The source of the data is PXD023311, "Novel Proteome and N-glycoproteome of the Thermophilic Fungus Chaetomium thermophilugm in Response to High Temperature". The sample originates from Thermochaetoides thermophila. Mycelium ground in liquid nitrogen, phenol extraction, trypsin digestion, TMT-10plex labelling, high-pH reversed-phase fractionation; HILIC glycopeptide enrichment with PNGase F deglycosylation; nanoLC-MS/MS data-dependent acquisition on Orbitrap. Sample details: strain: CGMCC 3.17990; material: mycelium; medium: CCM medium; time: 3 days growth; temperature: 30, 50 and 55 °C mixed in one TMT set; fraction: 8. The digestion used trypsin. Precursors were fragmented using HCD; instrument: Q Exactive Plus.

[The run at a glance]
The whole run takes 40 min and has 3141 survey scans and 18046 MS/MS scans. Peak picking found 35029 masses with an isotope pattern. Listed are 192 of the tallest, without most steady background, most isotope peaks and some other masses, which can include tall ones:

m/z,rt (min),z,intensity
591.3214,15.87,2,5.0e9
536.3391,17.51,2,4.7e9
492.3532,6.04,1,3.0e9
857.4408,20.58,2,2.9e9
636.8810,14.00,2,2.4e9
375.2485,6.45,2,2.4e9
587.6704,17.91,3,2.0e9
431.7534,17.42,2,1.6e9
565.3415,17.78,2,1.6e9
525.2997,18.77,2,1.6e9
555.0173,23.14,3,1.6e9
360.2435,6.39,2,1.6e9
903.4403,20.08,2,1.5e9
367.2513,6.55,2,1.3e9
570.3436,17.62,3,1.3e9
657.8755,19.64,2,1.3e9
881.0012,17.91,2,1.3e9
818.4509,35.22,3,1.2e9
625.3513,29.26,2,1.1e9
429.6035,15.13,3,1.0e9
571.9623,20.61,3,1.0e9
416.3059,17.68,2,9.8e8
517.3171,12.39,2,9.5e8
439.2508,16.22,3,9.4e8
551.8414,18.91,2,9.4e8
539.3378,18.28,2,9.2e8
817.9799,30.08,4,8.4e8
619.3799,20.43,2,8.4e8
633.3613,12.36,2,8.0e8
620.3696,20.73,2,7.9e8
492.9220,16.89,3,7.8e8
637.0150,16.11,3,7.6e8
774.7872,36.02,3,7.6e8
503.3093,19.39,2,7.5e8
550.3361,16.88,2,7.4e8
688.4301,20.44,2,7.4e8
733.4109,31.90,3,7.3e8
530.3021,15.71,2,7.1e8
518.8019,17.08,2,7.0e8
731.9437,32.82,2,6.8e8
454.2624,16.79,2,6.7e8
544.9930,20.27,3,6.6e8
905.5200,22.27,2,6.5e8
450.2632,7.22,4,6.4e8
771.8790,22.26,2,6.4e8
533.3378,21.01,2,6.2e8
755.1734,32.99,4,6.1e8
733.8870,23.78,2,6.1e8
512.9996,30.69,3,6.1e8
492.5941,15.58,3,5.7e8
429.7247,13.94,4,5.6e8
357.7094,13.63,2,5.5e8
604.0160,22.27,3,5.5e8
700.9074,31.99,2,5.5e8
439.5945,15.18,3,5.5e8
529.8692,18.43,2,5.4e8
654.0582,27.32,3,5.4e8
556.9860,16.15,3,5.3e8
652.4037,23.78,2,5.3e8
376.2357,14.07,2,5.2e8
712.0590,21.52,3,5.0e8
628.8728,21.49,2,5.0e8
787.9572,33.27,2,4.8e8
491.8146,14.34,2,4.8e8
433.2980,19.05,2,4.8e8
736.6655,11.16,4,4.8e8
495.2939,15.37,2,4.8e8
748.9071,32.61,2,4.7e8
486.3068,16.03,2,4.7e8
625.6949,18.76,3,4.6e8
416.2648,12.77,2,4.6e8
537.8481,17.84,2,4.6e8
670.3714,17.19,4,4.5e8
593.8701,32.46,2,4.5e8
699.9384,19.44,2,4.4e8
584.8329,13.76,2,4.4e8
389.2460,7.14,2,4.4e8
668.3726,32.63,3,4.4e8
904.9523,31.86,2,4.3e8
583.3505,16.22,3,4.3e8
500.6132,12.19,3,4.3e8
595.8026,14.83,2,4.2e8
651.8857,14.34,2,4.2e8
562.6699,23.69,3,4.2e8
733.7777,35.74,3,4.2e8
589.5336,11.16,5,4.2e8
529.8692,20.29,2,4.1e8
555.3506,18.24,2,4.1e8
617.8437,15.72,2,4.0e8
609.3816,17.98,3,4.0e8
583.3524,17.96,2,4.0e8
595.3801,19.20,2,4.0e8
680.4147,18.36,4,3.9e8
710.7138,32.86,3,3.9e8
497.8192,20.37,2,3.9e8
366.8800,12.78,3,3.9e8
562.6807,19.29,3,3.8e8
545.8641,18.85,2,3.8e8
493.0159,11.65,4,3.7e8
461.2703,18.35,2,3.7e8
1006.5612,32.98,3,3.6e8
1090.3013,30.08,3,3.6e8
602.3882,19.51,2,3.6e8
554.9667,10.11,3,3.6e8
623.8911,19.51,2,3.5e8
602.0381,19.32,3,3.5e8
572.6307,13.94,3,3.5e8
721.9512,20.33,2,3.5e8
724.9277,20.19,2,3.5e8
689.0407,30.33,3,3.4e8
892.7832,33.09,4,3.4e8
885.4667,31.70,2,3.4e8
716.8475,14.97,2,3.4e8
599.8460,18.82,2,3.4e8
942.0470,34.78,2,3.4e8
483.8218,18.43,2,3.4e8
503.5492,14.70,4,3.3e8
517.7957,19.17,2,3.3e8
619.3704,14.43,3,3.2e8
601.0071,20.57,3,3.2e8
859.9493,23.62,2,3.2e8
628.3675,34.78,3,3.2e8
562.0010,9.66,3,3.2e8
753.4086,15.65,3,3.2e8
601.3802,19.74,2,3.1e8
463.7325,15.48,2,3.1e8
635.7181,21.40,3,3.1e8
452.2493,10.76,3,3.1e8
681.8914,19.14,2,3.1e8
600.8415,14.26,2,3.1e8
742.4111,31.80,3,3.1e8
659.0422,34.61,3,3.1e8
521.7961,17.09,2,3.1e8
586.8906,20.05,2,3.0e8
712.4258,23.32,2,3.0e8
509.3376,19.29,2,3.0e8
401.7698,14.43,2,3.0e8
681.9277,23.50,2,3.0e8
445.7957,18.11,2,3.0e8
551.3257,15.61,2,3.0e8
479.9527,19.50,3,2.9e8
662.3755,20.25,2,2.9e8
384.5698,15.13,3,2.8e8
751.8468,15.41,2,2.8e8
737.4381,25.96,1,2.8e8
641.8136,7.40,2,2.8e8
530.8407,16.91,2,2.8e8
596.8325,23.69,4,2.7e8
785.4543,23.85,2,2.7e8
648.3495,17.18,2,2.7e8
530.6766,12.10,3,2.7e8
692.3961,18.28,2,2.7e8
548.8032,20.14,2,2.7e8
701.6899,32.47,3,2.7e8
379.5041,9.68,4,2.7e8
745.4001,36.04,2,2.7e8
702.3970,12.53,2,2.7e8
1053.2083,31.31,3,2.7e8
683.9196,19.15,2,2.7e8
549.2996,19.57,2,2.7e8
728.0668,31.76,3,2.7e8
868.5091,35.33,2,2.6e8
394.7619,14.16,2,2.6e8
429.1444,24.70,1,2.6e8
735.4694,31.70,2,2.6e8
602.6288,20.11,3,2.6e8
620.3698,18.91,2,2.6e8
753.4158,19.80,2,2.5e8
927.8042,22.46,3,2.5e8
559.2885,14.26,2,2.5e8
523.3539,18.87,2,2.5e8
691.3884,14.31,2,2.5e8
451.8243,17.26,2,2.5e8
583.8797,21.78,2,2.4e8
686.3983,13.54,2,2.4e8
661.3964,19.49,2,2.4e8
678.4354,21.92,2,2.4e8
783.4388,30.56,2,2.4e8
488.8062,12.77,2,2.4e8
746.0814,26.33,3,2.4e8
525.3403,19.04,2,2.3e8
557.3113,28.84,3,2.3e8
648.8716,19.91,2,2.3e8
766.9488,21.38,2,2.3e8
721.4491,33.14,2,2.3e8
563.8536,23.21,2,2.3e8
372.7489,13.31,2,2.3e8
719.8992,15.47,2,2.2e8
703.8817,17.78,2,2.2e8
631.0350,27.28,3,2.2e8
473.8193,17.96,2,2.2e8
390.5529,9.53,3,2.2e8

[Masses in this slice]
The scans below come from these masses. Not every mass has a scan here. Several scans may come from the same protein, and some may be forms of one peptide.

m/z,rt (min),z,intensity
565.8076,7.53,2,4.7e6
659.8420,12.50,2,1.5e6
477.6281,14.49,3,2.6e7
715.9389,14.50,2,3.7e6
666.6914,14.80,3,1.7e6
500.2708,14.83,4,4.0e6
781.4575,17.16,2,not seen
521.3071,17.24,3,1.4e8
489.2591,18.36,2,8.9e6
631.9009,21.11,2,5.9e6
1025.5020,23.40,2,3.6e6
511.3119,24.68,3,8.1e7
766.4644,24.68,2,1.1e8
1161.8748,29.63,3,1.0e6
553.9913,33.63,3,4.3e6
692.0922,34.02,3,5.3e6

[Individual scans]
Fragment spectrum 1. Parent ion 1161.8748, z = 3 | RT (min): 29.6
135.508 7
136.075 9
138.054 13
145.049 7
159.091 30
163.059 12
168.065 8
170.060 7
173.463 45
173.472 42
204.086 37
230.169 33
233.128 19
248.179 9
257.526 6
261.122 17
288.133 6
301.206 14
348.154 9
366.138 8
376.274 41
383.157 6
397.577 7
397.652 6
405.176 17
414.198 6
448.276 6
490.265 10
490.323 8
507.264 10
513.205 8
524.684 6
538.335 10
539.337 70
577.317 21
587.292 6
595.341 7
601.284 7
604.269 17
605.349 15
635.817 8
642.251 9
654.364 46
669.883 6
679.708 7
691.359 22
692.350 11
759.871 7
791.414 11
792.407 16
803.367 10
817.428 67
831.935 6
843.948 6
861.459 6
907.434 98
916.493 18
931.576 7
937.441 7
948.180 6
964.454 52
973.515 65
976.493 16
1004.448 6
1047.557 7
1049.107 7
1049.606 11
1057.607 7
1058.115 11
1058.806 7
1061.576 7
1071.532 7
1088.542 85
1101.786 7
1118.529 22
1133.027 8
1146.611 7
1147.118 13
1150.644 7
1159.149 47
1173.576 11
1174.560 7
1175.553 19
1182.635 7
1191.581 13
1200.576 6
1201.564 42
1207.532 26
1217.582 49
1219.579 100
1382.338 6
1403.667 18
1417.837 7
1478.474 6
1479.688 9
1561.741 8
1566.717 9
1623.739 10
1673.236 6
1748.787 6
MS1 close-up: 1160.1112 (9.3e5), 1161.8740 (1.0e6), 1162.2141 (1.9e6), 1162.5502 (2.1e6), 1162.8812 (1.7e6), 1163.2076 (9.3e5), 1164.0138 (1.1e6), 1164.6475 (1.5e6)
Matched peaks:
376.274 → y1
539.337 → y2
654.364 → y3
817.428 → y4
916.493 → y5
973.515 → y6
1088.542 → y7
1217.582 → y8
1403.667 → y9
1561.741 → y11
1133.027 → y18++
301.206 → b1
448.276 → b2
577.317 → b3
691.359 → b4
792.407 → b5
907.434 → b6
964.454 → b7
1118.529 → b9
1219.579 → b10
1479.688 → b12
1566.717 → b13
1623.739 → b14
1201.564 → b10-H2O
1191.581 → a10
233.128 → int(PY-CO)
261.122 → int(PY)
288.133 → int(TW)
348.154 → int(PYS)
405.176 → int(PYSG)
136.075 → imm. Y
159.091 → imm. W
230.169 → whole tag
ID: [TMT6plex]-AFENTDGPGTPYSGIGEGTWEN[Deamidated]GVYDYK[TMT6plex] (very strong)
Protein: chitinase (CTHT_0018850, G0S2X6, Chaetomium thermophilum)

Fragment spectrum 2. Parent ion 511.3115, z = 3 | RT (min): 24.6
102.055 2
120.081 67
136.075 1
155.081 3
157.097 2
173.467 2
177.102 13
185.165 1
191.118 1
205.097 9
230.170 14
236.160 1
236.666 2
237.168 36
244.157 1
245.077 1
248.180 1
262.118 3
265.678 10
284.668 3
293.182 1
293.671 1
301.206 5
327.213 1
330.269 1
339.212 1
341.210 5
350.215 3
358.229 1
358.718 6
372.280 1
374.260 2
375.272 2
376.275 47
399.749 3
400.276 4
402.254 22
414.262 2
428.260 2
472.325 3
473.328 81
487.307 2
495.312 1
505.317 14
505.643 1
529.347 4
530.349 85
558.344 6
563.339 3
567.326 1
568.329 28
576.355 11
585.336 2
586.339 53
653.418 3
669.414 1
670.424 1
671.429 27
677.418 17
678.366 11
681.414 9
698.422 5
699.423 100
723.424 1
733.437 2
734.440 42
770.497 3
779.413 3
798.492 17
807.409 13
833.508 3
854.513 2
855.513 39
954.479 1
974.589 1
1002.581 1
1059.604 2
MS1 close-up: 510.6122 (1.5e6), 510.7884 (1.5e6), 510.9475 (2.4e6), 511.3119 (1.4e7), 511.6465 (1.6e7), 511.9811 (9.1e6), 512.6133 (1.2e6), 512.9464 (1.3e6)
Matched peaks:
376.275 → y1
473.328 → y2
237.168 → y2++
530.349 → y3
265.678 → y3++
677.418 → y4
339.212 → y4++
734.440 → y5
833.508 → y6
301.206 → b1
402.254 → b2
586.339 → b4
699.423 → b5
798.492 → b6
855.513 → b7
1002.581 → b8
1059.604 → b9
568.329 → b4-H2O
681.414 → b5-H2O
374.260 → a2
558.344 → a4
671.429 → a5
770.497 → a6
974.589 → a8
155.081 → int(GP)
157.097 → int(VG)
177.102 → int(GF-CO)
205.097 → int(GF)
262.118 → int(GFG)
120.081 → imm. F
230.170 → whole tag
ID: [TMT6plex]-ATPSLVGFGPK[TMT6plex] (very strong)
Protein: Uncharacterized protein (CTHT_0029880, G0S8H3, Chaetomium thermophilum)

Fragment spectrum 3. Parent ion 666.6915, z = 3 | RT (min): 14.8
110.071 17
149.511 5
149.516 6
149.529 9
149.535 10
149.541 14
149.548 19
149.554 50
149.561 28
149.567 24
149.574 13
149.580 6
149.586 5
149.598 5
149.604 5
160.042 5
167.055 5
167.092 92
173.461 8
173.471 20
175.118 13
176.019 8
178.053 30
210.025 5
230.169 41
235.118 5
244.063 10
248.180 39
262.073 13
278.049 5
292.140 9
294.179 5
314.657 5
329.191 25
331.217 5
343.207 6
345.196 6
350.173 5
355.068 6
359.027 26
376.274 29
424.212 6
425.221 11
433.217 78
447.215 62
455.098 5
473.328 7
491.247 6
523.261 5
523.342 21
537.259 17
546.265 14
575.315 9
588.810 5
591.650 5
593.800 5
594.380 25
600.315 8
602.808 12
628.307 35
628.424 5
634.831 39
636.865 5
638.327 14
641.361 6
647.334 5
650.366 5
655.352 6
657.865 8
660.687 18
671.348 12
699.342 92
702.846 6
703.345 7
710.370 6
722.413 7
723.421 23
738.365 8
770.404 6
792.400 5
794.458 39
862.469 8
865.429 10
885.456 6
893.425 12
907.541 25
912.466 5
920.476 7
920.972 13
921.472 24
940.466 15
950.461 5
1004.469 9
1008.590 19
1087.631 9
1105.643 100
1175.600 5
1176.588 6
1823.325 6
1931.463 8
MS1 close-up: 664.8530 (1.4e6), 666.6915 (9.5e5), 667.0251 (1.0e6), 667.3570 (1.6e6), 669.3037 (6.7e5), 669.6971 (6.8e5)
Matched peaks:
376.274 → y1
523.342 → y2
594.380 → y3
723.421 → y4
794.458 → y5
907.541 → y6
1008.590 → y7
1105.643 → y8
650.366 → y9++
331.217 → b1
491.247 → b2
628.307 → b3
314.657 → b3++
699.342 → b4
350.173 → b4++
893.425 → b5
447.215 → b5++
546.265 → b7++
602.808 → b8++
638.327 → b9++
702.846 → b10++
738.365 → b11++
1087.631 → y8-H2O
641.361 → y9-H2O++
537.259 → b7-H2O++
593.800 → b8-H2O++
600.315 → a3
671.348 → a4
865.429 → a5
660.687 → p-H2O+++
292.140 → int(H[Carbamidomethyl]P)
110.071 → imm. H
230.169 → whole tag
703.345 → b10++ 13C
ID: [TMT6plex]-TC[Carbamidomethyl]HAH[Carbamidomethyl]PTLAEAFK[TMT6plex] (strong)
Protein: Dihydrolipoamide dehydrogenase (CTHT_0048590, G0SB20, Chaetomium thermophilum)

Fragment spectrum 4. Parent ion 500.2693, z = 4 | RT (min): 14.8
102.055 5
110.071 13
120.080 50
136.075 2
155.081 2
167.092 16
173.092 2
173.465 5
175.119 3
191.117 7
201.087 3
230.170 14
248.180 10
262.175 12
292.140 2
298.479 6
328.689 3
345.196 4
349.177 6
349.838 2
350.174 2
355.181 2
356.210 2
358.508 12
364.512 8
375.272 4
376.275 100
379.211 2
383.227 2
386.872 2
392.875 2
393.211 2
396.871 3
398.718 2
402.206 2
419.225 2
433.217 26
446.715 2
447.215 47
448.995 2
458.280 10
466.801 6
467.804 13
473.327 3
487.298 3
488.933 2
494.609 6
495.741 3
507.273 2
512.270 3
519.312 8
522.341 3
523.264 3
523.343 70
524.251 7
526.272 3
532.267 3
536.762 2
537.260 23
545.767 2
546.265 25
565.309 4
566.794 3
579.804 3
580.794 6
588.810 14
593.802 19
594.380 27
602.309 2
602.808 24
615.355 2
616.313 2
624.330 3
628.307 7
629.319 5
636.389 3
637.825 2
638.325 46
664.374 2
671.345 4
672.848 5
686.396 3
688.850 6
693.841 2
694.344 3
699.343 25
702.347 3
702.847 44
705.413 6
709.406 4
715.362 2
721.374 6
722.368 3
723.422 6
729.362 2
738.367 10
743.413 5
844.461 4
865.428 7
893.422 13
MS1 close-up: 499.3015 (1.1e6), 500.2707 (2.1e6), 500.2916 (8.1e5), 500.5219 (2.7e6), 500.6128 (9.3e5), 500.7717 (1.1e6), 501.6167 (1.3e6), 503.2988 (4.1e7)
Same neutral mass as scan 3, in a different charge state and at about the same time. Shared peaks include that scan's b8++, b9++, b10++, b11++, y1, y2, y3 and y4.
Matched peaks:
376.275 → y1
523.343 → y2
262.175 → y2++
594.380 → y3
723.422 → y4
628.307 → b3
699.343 → b4
350.174 → b4++
893.422 → b5
447.215 → b5++
298.479 → b5+++
495.741 → b6++
546.265 → b7++
364.512 → b7+++
602.808 → b8++
402.206 → b8+++
638.325 → b9++
702.847 → b10++
738.367 → b11++
705.413 → y4-H2O
537.260 → b7-H2O++
593.802 → b8-H2O++
629.319 → b9-H2O++
693.841 → b10-H2O++
729.362 → b11-H2O++
671.345 → a4
865.428 → a5
173.092 → int(AE-CO)
201.087 → int(AE)
292.140 → int(H[Carbamidomethyl]P)
383.227 → int(PTLA)
512.270 → int(PTLAE)
102.055 → imm. E
110.071 → imm. H
120.080 → imm. F
230.170 → whole tag
694.344 → b10-H2O++ 13C
ID: [TMT6plex]-TC[Carbamidomethyl]HAH[Carbamidomethyl]PTLAEAFK[TMT6plex] (strong)
Protein: Dihydrolipoamide dehydrogenase (CTHT_0048590, G0SB20, Chaetomium thermophilum)

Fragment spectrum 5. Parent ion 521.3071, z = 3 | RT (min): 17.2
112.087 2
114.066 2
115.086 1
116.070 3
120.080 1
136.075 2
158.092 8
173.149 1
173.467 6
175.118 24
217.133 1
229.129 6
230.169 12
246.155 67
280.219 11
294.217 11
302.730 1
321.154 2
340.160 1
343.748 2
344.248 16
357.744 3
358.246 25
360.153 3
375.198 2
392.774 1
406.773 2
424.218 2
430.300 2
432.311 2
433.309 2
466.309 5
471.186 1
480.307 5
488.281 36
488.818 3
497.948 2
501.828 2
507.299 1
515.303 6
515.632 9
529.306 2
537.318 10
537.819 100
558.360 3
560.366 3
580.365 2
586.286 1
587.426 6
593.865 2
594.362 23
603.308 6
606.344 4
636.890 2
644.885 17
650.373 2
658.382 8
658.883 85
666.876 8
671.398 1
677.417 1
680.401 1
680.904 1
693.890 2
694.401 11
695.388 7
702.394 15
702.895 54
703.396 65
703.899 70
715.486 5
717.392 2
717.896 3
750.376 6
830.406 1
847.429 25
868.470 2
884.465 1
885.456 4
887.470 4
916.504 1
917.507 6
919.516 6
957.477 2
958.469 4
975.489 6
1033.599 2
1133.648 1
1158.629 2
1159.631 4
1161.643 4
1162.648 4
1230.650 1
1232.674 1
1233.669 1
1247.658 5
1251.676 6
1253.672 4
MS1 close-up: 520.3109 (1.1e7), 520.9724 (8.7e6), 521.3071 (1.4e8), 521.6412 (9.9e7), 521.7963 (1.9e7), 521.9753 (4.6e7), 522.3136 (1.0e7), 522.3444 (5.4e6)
Matched peaks:
175.118 → y1
246.155 → y2
375.198 → y3
488.281 → y4
603.308 → y5
750.376 → y6
847.429 → y7
424.218 → y7++
975.489 → y8
587.426 → b1
294.217 → b1++
715.486 → b2
358.246 → b2++
406.773 → b3++
480.307 → b4++
537.819 → b5++
594.362 → b6++
658.883 → b7++
694.401 → b8++
158.092 → y1-NH3
229.129 → y2-NH3
586.286 → y5-NH3
830.406 → y7-NH3
957.477 → y8-H2O
958.469 → y8-NH3
529.306 → b5-NH3++
650.373 → b7-NH3++
515.303 → p-H2O+++
515.632 → p-NH3+++
360.153 → int(PFD)
112.087 → imm. R-NH3
120.080 → imm. F
230.169 → whole tag
ID: [TMT6plex]-K[TMT6plex]QPFDLEAR (very strong)
Protein: Uncharacterized protein (CTHT_0029880, G0S8H3, Chaetomium thermophilum)

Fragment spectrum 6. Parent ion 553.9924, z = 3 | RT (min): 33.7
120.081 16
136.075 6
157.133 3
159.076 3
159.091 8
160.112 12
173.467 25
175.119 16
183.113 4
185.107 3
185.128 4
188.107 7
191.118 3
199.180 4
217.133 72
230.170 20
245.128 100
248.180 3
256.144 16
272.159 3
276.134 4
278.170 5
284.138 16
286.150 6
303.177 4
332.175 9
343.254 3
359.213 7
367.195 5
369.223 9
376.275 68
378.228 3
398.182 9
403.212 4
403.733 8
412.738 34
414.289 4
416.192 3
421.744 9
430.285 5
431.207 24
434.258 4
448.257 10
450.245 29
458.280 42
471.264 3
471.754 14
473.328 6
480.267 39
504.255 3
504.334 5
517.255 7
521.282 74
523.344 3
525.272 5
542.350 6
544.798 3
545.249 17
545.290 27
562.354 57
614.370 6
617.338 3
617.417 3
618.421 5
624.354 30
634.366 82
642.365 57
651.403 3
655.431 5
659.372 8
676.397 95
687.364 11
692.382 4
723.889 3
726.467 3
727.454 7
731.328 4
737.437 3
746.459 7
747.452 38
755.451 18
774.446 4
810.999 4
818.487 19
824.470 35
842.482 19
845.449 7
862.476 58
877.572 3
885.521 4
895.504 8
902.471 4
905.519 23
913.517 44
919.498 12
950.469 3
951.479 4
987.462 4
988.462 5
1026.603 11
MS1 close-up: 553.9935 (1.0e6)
Matched peaks:
175.119 → y1
303.177 → y2
450.245 → y3
521.282 → y4
634.366 → y5
747.452 → y6
818.487 → y7
905.519 → y8
359.213 → b1
458.280 → b2
642.365 → b4
755.451 → b5
842.482 → b6
913.517 → b7
1026.603 → b8
286.150 → y2-NH3
504.255 → y4-NH3
617.338 → y5-NH3
624.354 → b4-H2O
737.437 → b5-H2O
824.470 → b6-H2O
895.504 → b7-H2O
430.285 → a2
614.370 → a4
727.454 → a5
885.521 → a7
272.159 → int(LSA)
120.081 → imm. F
230.170 → whole tag
ID: [TMT6plex]-EVPSLSALLAFQR (very strong)
Protein: Autophagy-related protein 13 (CTHT_0042310, G0SAH5, Chaetomium thermophilum)

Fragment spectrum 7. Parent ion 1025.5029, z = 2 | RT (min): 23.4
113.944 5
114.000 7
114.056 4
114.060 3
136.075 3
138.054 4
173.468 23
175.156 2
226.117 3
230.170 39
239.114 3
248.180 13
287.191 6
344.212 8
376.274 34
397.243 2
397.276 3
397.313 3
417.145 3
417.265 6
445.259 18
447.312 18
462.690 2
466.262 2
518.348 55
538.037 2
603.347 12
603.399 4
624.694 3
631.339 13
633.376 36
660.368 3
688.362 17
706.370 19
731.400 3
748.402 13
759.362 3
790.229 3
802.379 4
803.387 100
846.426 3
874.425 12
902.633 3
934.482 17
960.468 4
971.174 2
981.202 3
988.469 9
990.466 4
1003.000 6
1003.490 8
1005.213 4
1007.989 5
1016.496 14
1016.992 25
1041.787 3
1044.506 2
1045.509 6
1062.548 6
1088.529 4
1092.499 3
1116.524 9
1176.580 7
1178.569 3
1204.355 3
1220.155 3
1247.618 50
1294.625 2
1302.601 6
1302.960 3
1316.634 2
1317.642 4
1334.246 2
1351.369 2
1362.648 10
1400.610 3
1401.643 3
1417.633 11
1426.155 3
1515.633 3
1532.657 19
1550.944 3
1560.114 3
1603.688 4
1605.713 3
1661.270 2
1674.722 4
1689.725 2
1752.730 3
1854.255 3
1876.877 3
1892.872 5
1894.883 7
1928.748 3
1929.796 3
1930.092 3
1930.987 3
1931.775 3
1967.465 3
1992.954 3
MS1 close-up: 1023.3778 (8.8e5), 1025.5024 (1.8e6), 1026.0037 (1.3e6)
Matched peaks: no assignments
ID: unknown

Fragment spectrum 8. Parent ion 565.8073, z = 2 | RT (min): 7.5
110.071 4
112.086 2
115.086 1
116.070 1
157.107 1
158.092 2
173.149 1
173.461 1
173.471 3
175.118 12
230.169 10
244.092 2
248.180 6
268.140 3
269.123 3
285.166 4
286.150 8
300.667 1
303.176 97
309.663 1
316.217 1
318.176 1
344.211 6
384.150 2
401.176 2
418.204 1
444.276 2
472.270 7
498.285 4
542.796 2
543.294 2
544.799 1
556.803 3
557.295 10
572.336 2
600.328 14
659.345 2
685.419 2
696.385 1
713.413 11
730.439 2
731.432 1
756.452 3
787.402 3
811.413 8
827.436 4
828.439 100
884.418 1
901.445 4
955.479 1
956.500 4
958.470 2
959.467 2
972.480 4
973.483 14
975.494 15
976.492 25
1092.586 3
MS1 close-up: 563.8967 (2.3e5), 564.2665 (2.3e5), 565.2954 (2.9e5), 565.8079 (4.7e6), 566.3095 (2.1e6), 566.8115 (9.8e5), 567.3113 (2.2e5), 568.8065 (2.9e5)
Matched peaks:
175.118 → y1
303.176 → y2
418.204 → y3
659.345 → y5
787.402 → y6
344.211 → b1
472.270 → b2
600.328 → b3
713.413 → b4
828.439 → b5
956.500 → b6
157.107 → y1-H2O
158.092 → y1-NH3
285.166 → y2-H2O
286.150 → y2-NH3
401.176 → y3-NH3
696.385 → b4-NH3
811.413 → b5-NH3
316.217 → a1
444.276 → a2
572.336 → a3
685.419 → a4
556.803 → p-H2O++
557.295 → p-NH3++
244.092 → int(DQ)
112.086 → imm. R-NH3
230.169 → whole tag
ID: [TMT6plex]-NQQLDQR (very strong)
Protein: Putative carbohydrate transmembrane transporter protein (CTHT_0060250, G0SEZ6, Chaetomium thermophilum)

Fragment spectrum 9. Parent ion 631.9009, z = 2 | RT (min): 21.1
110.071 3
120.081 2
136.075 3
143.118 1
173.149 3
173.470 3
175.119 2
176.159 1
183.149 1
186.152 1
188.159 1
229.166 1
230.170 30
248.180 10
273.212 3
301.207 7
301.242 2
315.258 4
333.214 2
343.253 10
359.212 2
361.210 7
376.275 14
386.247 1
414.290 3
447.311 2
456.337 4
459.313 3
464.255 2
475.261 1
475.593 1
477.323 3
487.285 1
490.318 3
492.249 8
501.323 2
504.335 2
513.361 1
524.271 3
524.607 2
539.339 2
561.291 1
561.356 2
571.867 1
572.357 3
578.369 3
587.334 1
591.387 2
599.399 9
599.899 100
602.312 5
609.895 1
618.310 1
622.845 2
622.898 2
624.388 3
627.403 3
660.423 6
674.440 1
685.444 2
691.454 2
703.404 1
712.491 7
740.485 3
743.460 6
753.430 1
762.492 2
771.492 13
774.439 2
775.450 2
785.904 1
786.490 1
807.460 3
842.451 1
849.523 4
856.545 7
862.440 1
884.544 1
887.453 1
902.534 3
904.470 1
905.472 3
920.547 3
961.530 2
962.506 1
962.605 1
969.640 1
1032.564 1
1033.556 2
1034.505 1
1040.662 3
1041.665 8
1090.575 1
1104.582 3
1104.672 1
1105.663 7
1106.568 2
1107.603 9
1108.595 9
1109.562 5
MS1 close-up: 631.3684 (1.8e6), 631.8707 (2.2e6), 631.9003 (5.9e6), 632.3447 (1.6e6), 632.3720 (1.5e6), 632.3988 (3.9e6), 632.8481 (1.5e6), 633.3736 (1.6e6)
Matched peaks:
376.275 → y1
477.323 → y2
578.369 → y3
691.454 → y4
762.492 → y5
849.523 → y6
962.605 → y7
301.207 → b1
414.290 → b2
501.323 → b3
572.357 → b4
685.444 → b5
786.490 → b6
459.313 → y2-H2O
273.212 → a1
622.898 → p-H2O++
230.170 → whole tag
ID: [TMT6plex]-ALSALTTK[TMT6plex] (strong)
Protein: Endoplasmic reticulum junction formation protein lunapark (CTHT_0011300, G0S0U8, Chaetomium thermophilum)

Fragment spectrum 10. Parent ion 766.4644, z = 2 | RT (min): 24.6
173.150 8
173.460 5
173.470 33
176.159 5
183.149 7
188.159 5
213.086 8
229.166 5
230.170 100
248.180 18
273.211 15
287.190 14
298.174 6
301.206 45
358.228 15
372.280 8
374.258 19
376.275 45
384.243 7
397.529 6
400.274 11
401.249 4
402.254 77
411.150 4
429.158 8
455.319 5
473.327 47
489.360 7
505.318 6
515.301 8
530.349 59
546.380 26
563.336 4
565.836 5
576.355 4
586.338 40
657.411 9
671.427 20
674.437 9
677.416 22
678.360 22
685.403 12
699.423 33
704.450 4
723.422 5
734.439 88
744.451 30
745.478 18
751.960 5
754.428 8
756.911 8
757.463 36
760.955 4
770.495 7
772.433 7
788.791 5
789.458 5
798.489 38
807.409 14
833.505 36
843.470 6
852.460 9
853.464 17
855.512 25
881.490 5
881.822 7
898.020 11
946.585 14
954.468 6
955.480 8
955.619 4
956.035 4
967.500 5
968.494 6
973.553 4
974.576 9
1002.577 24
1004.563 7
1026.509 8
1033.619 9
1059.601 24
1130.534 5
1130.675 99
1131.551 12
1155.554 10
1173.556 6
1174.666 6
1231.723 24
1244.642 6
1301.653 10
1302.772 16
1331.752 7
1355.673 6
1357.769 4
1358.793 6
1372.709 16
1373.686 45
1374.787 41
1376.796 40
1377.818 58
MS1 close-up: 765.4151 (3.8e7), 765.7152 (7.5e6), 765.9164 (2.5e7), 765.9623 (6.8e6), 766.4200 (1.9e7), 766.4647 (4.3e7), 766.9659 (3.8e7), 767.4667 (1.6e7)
Same neutral mass as scan 2, at another charge and at about the same time. The peaks in common include scan 2's b8, b9, y1, y2, y3, y4, y5 and y6.
Matched peaks:
376.275 → y1
473.327 → y2
530.349 → y3
677.416 → y4
734.439 → y5
833.505 → y6
946.585 → y7
1033.619 → y8
1130.675 → y9
565.836 → y9++
1231.723 → y10
301.206 → b1
402.254 → b2
586.338 → b4
699.423 → b5
798.489 → b6
855.512 → b7
1002.577 → b8
1059.601 → b9
455.319 → y2-H2O
384.243 → b2-H2O
273.211 → a1
374.258 → a2
671.427 → a5
770.495 → a6
757.463 → p-H2O++
298.174 → int(PSL)
230.170 → whole tag
ID: [TMT6plex]-ATPSLVGFGPK[TMT6plex] (very strong)
Protein: Uncharacterized protein (CTHT_0029880, G0S8H3, Chaetomium thermophilum)
Probably mixed in: [TMT6plex]-GIYDEFAEK[TMT6plex], 2+, precursor 765.41. Ions: b2 400.274, y2 505.318, b3 563.336, y3 576.355, b4 678.360, y4 723.422, b5 807.409, y5 852.460, b6 954.468

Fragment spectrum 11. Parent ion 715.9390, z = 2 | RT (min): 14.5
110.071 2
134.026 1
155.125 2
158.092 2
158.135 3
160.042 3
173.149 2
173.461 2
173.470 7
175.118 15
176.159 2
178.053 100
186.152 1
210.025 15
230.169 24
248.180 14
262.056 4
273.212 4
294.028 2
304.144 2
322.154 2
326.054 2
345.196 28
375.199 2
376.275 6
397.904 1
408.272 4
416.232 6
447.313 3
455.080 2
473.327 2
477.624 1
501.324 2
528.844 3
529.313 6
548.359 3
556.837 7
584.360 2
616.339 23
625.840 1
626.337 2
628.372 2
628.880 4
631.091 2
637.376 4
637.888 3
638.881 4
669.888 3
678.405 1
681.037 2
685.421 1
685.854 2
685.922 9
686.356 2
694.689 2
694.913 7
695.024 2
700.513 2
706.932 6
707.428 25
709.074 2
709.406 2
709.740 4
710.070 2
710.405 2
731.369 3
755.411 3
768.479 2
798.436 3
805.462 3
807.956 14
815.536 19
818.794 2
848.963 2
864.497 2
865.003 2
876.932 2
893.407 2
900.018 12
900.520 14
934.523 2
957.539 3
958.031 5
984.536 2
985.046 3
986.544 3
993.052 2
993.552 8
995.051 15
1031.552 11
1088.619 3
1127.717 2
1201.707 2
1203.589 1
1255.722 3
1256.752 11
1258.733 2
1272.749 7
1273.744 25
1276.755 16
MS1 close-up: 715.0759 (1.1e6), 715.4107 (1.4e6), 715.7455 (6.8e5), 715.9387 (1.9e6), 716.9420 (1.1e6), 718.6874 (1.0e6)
Matched peaks:
175.118 → y1
375.199 → y3
616.339 → y5
731.369 → y6
1088.619 → y7
700.513 → b2
815.536 → b3
528.844 → b5++
1127.717 → b6
1256.752 → b7
628.880 → b7++
158.092 → y1-NH3
706.932 → p-H2O++
707.428 → p-NH3++
230.169 → whole tag
ID: [TMT6plex]-LK[TMT6plex]DLQAER (strong)
Protein: Endoplasmic reticulum junction formation protein lunapark (CTHT_0011300, G0S0U8, Chaetomium thermophilum)

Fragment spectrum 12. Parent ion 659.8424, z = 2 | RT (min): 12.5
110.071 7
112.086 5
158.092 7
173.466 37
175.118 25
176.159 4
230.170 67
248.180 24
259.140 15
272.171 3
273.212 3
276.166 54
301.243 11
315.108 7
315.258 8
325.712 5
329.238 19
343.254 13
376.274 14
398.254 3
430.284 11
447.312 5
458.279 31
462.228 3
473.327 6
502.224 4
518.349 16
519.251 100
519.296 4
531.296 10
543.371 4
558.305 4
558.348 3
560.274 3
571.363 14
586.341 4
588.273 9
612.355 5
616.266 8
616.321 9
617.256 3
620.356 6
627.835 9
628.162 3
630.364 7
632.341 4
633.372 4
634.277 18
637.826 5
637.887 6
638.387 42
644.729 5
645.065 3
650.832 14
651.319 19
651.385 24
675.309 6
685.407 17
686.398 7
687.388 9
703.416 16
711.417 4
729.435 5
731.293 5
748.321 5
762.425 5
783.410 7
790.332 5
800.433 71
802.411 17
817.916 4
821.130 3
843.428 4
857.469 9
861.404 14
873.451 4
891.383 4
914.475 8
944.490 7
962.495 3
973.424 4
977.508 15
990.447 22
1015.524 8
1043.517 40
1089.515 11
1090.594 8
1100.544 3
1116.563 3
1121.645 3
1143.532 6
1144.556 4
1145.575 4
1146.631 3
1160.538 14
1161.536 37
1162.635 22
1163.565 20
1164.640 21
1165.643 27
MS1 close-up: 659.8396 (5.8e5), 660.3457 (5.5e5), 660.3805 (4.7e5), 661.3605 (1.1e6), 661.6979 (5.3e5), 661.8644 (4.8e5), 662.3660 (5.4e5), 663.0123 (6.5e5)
Matched peaks:
175.118 → y1
276.166 → y2
462.228 → y4
519.251 → y5
634.277 → y6
748.321 → y7
861.404 → y8
990.447 → y9
329.238 → b1
458.279 → b2
571.363 → b3
685.407 → b4
800.433 → b5
914.475 → b7
1043.517 → b8
1144.556 → b9
158.092 → y1-NH3
259.140 → y2-NH3
502.224 → y5-NH3
616.266 → y6-H2O
617.256 → y6-NH3
731.293 → y7-NH3
973.424 → y9-NH3
783.410 → b5-NH3
301.243 → a1
430.284 → a2
543.371 → a3
1015.524 → a8
1116.563 → a9
650.832 → p-H2O++
112.086 → imm. R-NH3
230.170 → whole tag
ID: [TMT6plex]-VELNDGGETR (very strong)
Protein: Dihydrolipoamide dehydrogenase (CTHT_0048590, G0SB20, Chaetomium thermophilum)

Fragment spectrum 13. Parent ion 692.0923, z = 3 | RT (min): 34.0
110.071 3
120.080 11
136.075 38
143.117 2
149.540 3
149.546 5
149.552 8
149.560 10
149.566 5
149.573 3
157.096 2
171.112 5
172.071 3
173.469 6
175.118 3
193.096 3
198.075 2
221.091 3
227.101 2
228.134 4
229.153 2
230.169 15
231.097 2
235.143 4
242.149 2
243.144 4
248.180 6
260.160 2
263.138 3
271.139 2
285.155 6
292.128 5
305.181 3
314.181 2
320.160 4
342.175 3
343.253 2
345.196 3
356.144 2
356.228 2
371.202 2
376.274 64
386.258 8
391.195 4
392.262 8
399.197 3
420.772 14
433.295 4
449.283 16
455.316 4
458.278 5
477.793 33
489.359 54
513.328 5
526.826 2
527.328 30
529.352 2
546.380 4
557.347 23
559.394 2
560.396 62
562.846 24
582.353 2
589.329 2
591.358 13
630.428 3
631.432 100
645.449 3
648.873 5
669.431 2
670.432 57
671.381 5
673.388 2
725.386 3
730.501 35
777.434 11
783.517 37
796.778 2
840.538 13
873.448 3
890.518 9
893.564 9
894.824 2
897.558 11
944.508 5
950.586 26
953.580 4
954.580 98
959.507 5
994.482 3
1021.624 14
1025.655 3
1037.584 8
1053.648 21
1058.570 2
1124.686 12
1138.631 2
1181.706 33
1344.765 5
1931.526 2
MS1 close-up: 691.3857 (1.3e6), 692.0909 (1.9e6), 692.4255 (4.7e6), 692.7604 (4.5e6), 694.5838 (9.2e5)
Matched peaks:
376.274 → y1
489.359 → y2
560.396 → y3
631.432 → y4
730.501 → y5
893.564 → y6
950.586 → y7
1021.624 → y8
345.196 → b1
458.278 → b2
557.347 → b3
670.432 → b4
783.517 → b5
840.538 → b6
897.558 → b7
954.580 → b8
1053.648 → b9
1124.686 → b10
1181.706 → b11
1344.765 → b12
529.352 → a3
1025.655 → a9
143.117 → int(IG-CO)
157.096 → int(GV)
171.112 → int(IG)
172.071 → int(GGG)
193.096 → int(GY-CO)
221.091 → int(GY)
228.134 → int(IGG)
235.143 → int(YV-CO)
242.149 → int(VAA)
263.138 → int(YV)
271.139 → int(GGGV)
285.155 → int(IGGG)
292.128 → int(AGY)
320.160 → int(GYV)
391.195 → int(VAGY)
136.075 → imm. Y
230.169 → whole tag
ID: [TMT6plex]-DLVIIGGGVAGYVAAIK[TMT6plex] (very strong)
Protein: Dihydrolipoamide dehydrogenase (CTHT_0048590, G0SB20, Chaetomium thermophilum)

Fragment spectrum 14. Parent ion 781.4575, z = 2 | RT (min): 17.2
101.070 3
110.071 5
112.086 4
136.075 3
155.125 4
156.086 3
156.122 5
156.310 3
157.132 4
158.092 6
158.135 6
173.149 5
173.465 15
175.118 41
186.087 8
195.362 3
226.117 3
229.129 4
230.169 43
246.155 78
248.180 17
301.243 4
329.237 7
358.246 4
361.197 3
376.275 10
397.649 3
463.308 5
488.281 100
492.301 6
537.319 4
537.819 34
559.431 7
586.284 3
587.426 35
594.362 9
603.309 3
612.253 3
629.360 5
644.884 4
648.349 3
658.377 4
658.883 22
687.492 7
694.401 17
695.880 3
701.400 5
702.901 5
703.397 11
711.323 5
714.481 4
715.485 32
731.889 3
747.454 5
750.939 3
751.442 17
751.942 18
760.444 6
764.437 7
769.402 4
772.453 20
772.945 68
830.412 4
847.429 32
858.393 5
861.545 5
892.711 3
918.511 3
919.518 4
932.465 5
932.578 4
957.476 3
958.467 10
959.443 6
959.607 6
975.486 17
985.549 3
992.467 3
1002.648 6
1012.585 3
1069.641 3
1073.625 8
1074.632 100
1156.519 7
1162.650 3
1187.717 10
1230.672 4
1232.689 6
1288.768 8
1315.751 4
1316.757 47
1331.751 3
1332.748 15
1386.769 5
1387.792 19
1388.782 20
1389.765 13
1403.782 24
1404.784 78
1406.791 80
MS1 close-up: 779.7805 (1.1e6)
The same neutral mass as scan 5, at another charge and at about the same time. The peaks in common include scan 5's b7++, b8++, y1, y2, y4, y5, y7 and y8.
Matched peaks:
175.118 → y1
246.155 → y2
488.281 → y4
603.309 → y5
847.429 → y7
975.486 → y8
587.426 → b1
715.485 → b2
959.607 → b4
1074.632 → b5
537.819 → b5++
1187.717 → b6
594.362 → b6++
1316.757 → b7
658.883 → b7++
1387.792 → b8
694.401 → b8++
158.092 → y1-NH3
229.129 → y2-NH3
586.284 → y5-NH3
957.476 → y8-H2O
958.467 → y8-NH3
559.431 → a1
687.492 → a2
1288.768 → a7
772.453 → p-H2O++
772.945 → p-NH3++
226.117 → int(QP)
101.070 → imm. Q
112.086 → imm. R-NH3
230.169 → whole tag
ID: [TMT6plex]-K[TMT6plex]QPFDLEAR (very strong)
Protein: Uncharacterized protein (CTHT_0029880, G0S8H3, Chaetomium thermophilum)

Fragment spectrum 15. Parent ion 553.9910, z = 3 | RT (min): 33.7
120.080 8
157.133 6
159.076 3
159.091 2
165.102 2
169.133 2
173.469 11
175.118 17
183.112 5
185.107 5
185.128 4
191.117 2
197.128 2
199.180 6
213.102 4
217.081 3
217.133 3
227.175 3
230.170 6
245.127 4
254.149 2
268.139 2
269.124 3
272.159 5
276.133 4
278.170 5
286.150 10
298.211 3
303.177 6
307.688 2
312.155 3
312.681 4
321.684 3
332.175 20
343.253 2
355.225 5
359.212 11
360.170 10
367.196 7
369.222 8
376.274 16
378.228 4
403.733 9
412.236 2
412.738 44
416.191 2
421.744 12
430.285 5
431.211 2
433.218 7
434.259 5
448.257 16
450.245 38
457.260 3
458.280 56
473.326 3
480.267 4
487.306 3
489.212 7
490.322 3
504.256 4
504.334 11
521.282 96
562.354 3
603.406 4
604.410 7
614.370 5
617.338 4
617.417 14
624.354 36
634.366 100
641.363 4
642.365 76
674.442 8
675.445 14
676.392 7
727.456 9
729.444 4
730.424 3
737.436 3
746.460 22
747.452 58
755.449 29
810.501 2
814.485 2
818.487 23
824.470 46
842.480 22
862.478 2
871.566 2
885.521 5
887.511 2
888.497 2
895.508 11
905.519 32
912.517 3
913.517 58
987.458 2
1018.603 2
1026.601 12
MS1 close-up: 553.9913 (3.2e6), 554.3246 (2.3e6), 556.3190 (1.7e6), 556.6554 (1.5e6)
Same precursor as scan 6 and at about the same time. Recurring here: scan 6's y1, y2, y3, y4, y5, y6, y7 and y8.
Matched peaks:
175.118 → y1
303.177 → y2
450.245 → y3
521.282 → y4
634.366 → y5
747.452 → y6
818.487 → y7
905.519 → y8
1018.603 → y9
359.212 → b1
458.280 → b2
642.365 → b4
755.449 → b5
842.480 → b6
913.517 → b7
1026.601 → b8
286.150 → y2-NH3
433.218 → y3-NH3
504.256 → y4-NH3
617.338 → y5-NH3
730.424 → y6-NH3
887.511 → y8-H2O
888.497 → y8-NH3
624.354 → b4-H2O
737.436 → b5-H2O
824.470 → b6-H2O
895.508 → b7-H2O
430.285 → a2
614.370 → a4
727.456 → a5
814.485 → a6
885.521 → a7
157.133 → int(AL-CO)
159.076 → int(SA)
169.133 → int(VP-CO)
185.128 → int(AL)
197.128 → int(VP)
199.180 → int(LL-CO)
227.175 → int(LL)
254.149 → int(LSA-H2O)
272.159 → int(LSA)
276.133 → int(FQ)
298.211 → int(ALL)
120.080 → imm. F
230.170 → whole tag
ID: [TMT6plex]-EVPSLSALLAFQR (very strong)
Protein: Autophagy-related protein 13 (CTHT_0042310, G0SAH5, Chaetomium thermophilum)

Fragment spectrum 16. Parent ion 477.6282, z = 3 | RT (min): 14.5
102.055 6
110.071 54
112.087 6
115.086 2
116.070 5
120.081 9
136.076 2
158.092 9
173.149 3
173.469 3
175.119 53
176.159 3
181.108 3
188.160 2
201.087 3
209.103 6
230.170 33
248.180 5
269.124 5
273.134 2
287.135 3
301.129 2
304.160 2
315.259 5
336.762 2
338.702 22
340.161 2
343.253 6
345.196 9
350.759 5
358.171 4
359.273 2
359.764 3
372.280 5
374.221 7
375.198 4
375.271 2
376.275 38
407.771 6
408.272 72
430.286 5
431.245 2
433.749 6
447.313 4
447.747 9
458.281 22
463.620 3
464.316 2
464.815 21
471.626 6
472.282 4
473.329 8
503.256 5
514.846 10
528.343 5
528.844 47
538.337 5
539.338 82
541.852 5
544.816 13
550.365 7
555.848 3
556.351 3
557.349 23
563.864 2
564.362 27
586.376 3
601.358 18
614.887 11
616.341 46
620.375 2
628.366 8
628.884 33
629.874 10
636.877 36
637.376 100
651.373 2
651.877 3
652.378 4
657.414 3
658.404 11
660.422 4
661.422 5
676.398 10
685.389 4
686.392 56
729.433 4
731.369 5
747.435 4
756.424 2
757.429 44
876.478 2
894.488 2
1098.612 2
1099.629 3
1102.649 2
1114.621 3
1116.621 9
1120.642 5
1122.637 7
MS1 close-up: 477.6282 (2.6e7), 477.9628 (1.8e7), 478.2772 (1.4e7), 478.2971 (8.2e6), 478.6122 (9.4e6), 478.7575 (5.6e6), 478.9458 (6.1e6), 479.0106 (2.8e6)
Same neutral mass as scan 11, in a different charge state and at about the same time. The peaks in common include scan 11's b5++, b7++, y1, y3, y5 and y6.
Matched peaks:
175.119 → y1
304.160 → y2
375.198 → y3
503.256 → y4
616.341 → y5
731.369 → y6
544.816 → y7++
343.253 → b1
350.759 → b2++
408.272 → b3++
464.815 → b4++
528.844 → b5++
564.362 → b6++
628.884 → b7++
158.092 → y1-NH3
287.135 → y2-NH3
358.171 → y3-NH3
555.848 → b6-NH3++
620.375 → b7-NH3++
315.259 → a1
471.626 → p-H2O+++
586.376 → int(K[TMT6plex]DL)
102.055 → imm. E
112.087 → imm. R-NH3
230.170 → whole tag
556.351 → b6-NH3++ 13C
ID: [TMT6plex]-LK[TMT6plex]DLQAER (very strong)
Protein: Endoplasmic reticulum junction formation protein lunapark (CTHT_0011300, G0S0U8, Chaetomium thermophilum)
Probably mixed in: [TMT6plex]-DIVEAHYK[TMT6plex], 3+, precursor 478.28. Ions: y1 376.275, b2 458.281, y2 539.338, b3 557.349, y3 676.398, b4 686.392, y4 747.435, b5 757.429, y5 876.478, b6 894.488

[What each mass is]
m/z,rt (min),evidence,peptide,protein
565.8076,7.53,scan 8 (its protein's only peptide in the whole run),[TMT6plex]-NQQLDQR,Putative carbohydrate transmembrane transporter protein (G0SEZ6) (rests on one peptide)
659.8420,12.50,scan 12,[TMT6plex]-VELNDGGETR,CTHT_0048590
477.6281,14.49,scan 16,[TMT6plex]-LK[TMT6plex]DLQAER,Endoplasmic reticulum junction formation protein lunapark (G0S0U8)
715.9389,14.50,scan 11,[TMT6plex]-LK[TMT6plex]DLQAER,Endoplasmic reticulum junction formation protein lunapark (G0S0U8)
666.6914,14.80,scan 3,[TMT6plex]-TC[Carbamidomethyl]HAH[Carbamidomethyl]PTLAEAFK[TMT6plex],CTHT_0048590
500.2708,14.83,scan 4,[TMT6plex]-TC[Carbamidomethyl]HAH[Carbamidomethyl]PTLAEAFK[TMT6plex],CTHT_0048590
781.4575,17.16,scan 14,[TMT6plex]-K[TMT6plex]QPFDLEAR,Uncharacterized protein (G0S8H3)
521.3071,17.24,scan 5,[TMT6plex]-K[TMT6plex]QPFDLEAR,Uncharacterized protein (G0S8H3)
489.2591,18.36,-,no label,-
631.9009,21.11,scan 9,[TMT6plex]-ALSALTTK[TMT6plex],Endoplasmic reticulum junction formation protein lunapark (G0S0U8)
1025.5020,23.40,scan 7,no label,-
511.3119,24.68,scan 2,[TMT6plex]-ATPSLVGFGPK[TMT6plex],Uncharacterized protein (G0S8H3)
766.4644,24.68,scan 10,[TMT6plex]-ATPSLVGFGPK[TMT6plex],Uncharacterized protein (G0S8H3)
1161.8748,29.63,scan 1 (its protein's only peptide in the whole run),[TMT6plex]-AFENTDGPGTPYSGIGEGTWEN[Deamidated]GVYDYK[TMT6plex],chitinase (G0S2X6) (rests on one peptide)
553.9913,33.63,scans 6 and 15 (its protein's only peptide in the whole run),[TMT6plex]-EVPSLSALLAFQR,Autophagy-related protein 13 (G0SAH5) (rests on one peptide)
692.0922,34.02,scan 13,[TMT6plex]-DLVIIGGGVAGYVAAIK[TMT6plex],CTHT_0048590

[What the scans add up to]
- Scans 2, 5, 10 and 14: 2 peptides of Uncharacterized protein (CTHT_0029880, G0S8H3, Chaetomium thermophilum). These scans cover residues 34-44 and 437-445 of its 757 residues.
- Scans 3, 4, 12 and 13: 3 peptides of Dihydrolipoamide dehydrogenase (CTHT_0048590, G0SB20, Chaetomium thermophilum). These scans cover residues 41-57, 161-170 and 479-491 of its 504 residues.
- Scans 9, 11 and 16: 2 peptides of Endoplasmic reticulum junction formation protein lunapark (CTHT_0011300, G0S0U8, Chaetomium thermophilum). These scans cover residues 20-27 and 110-117 of its 371 residues.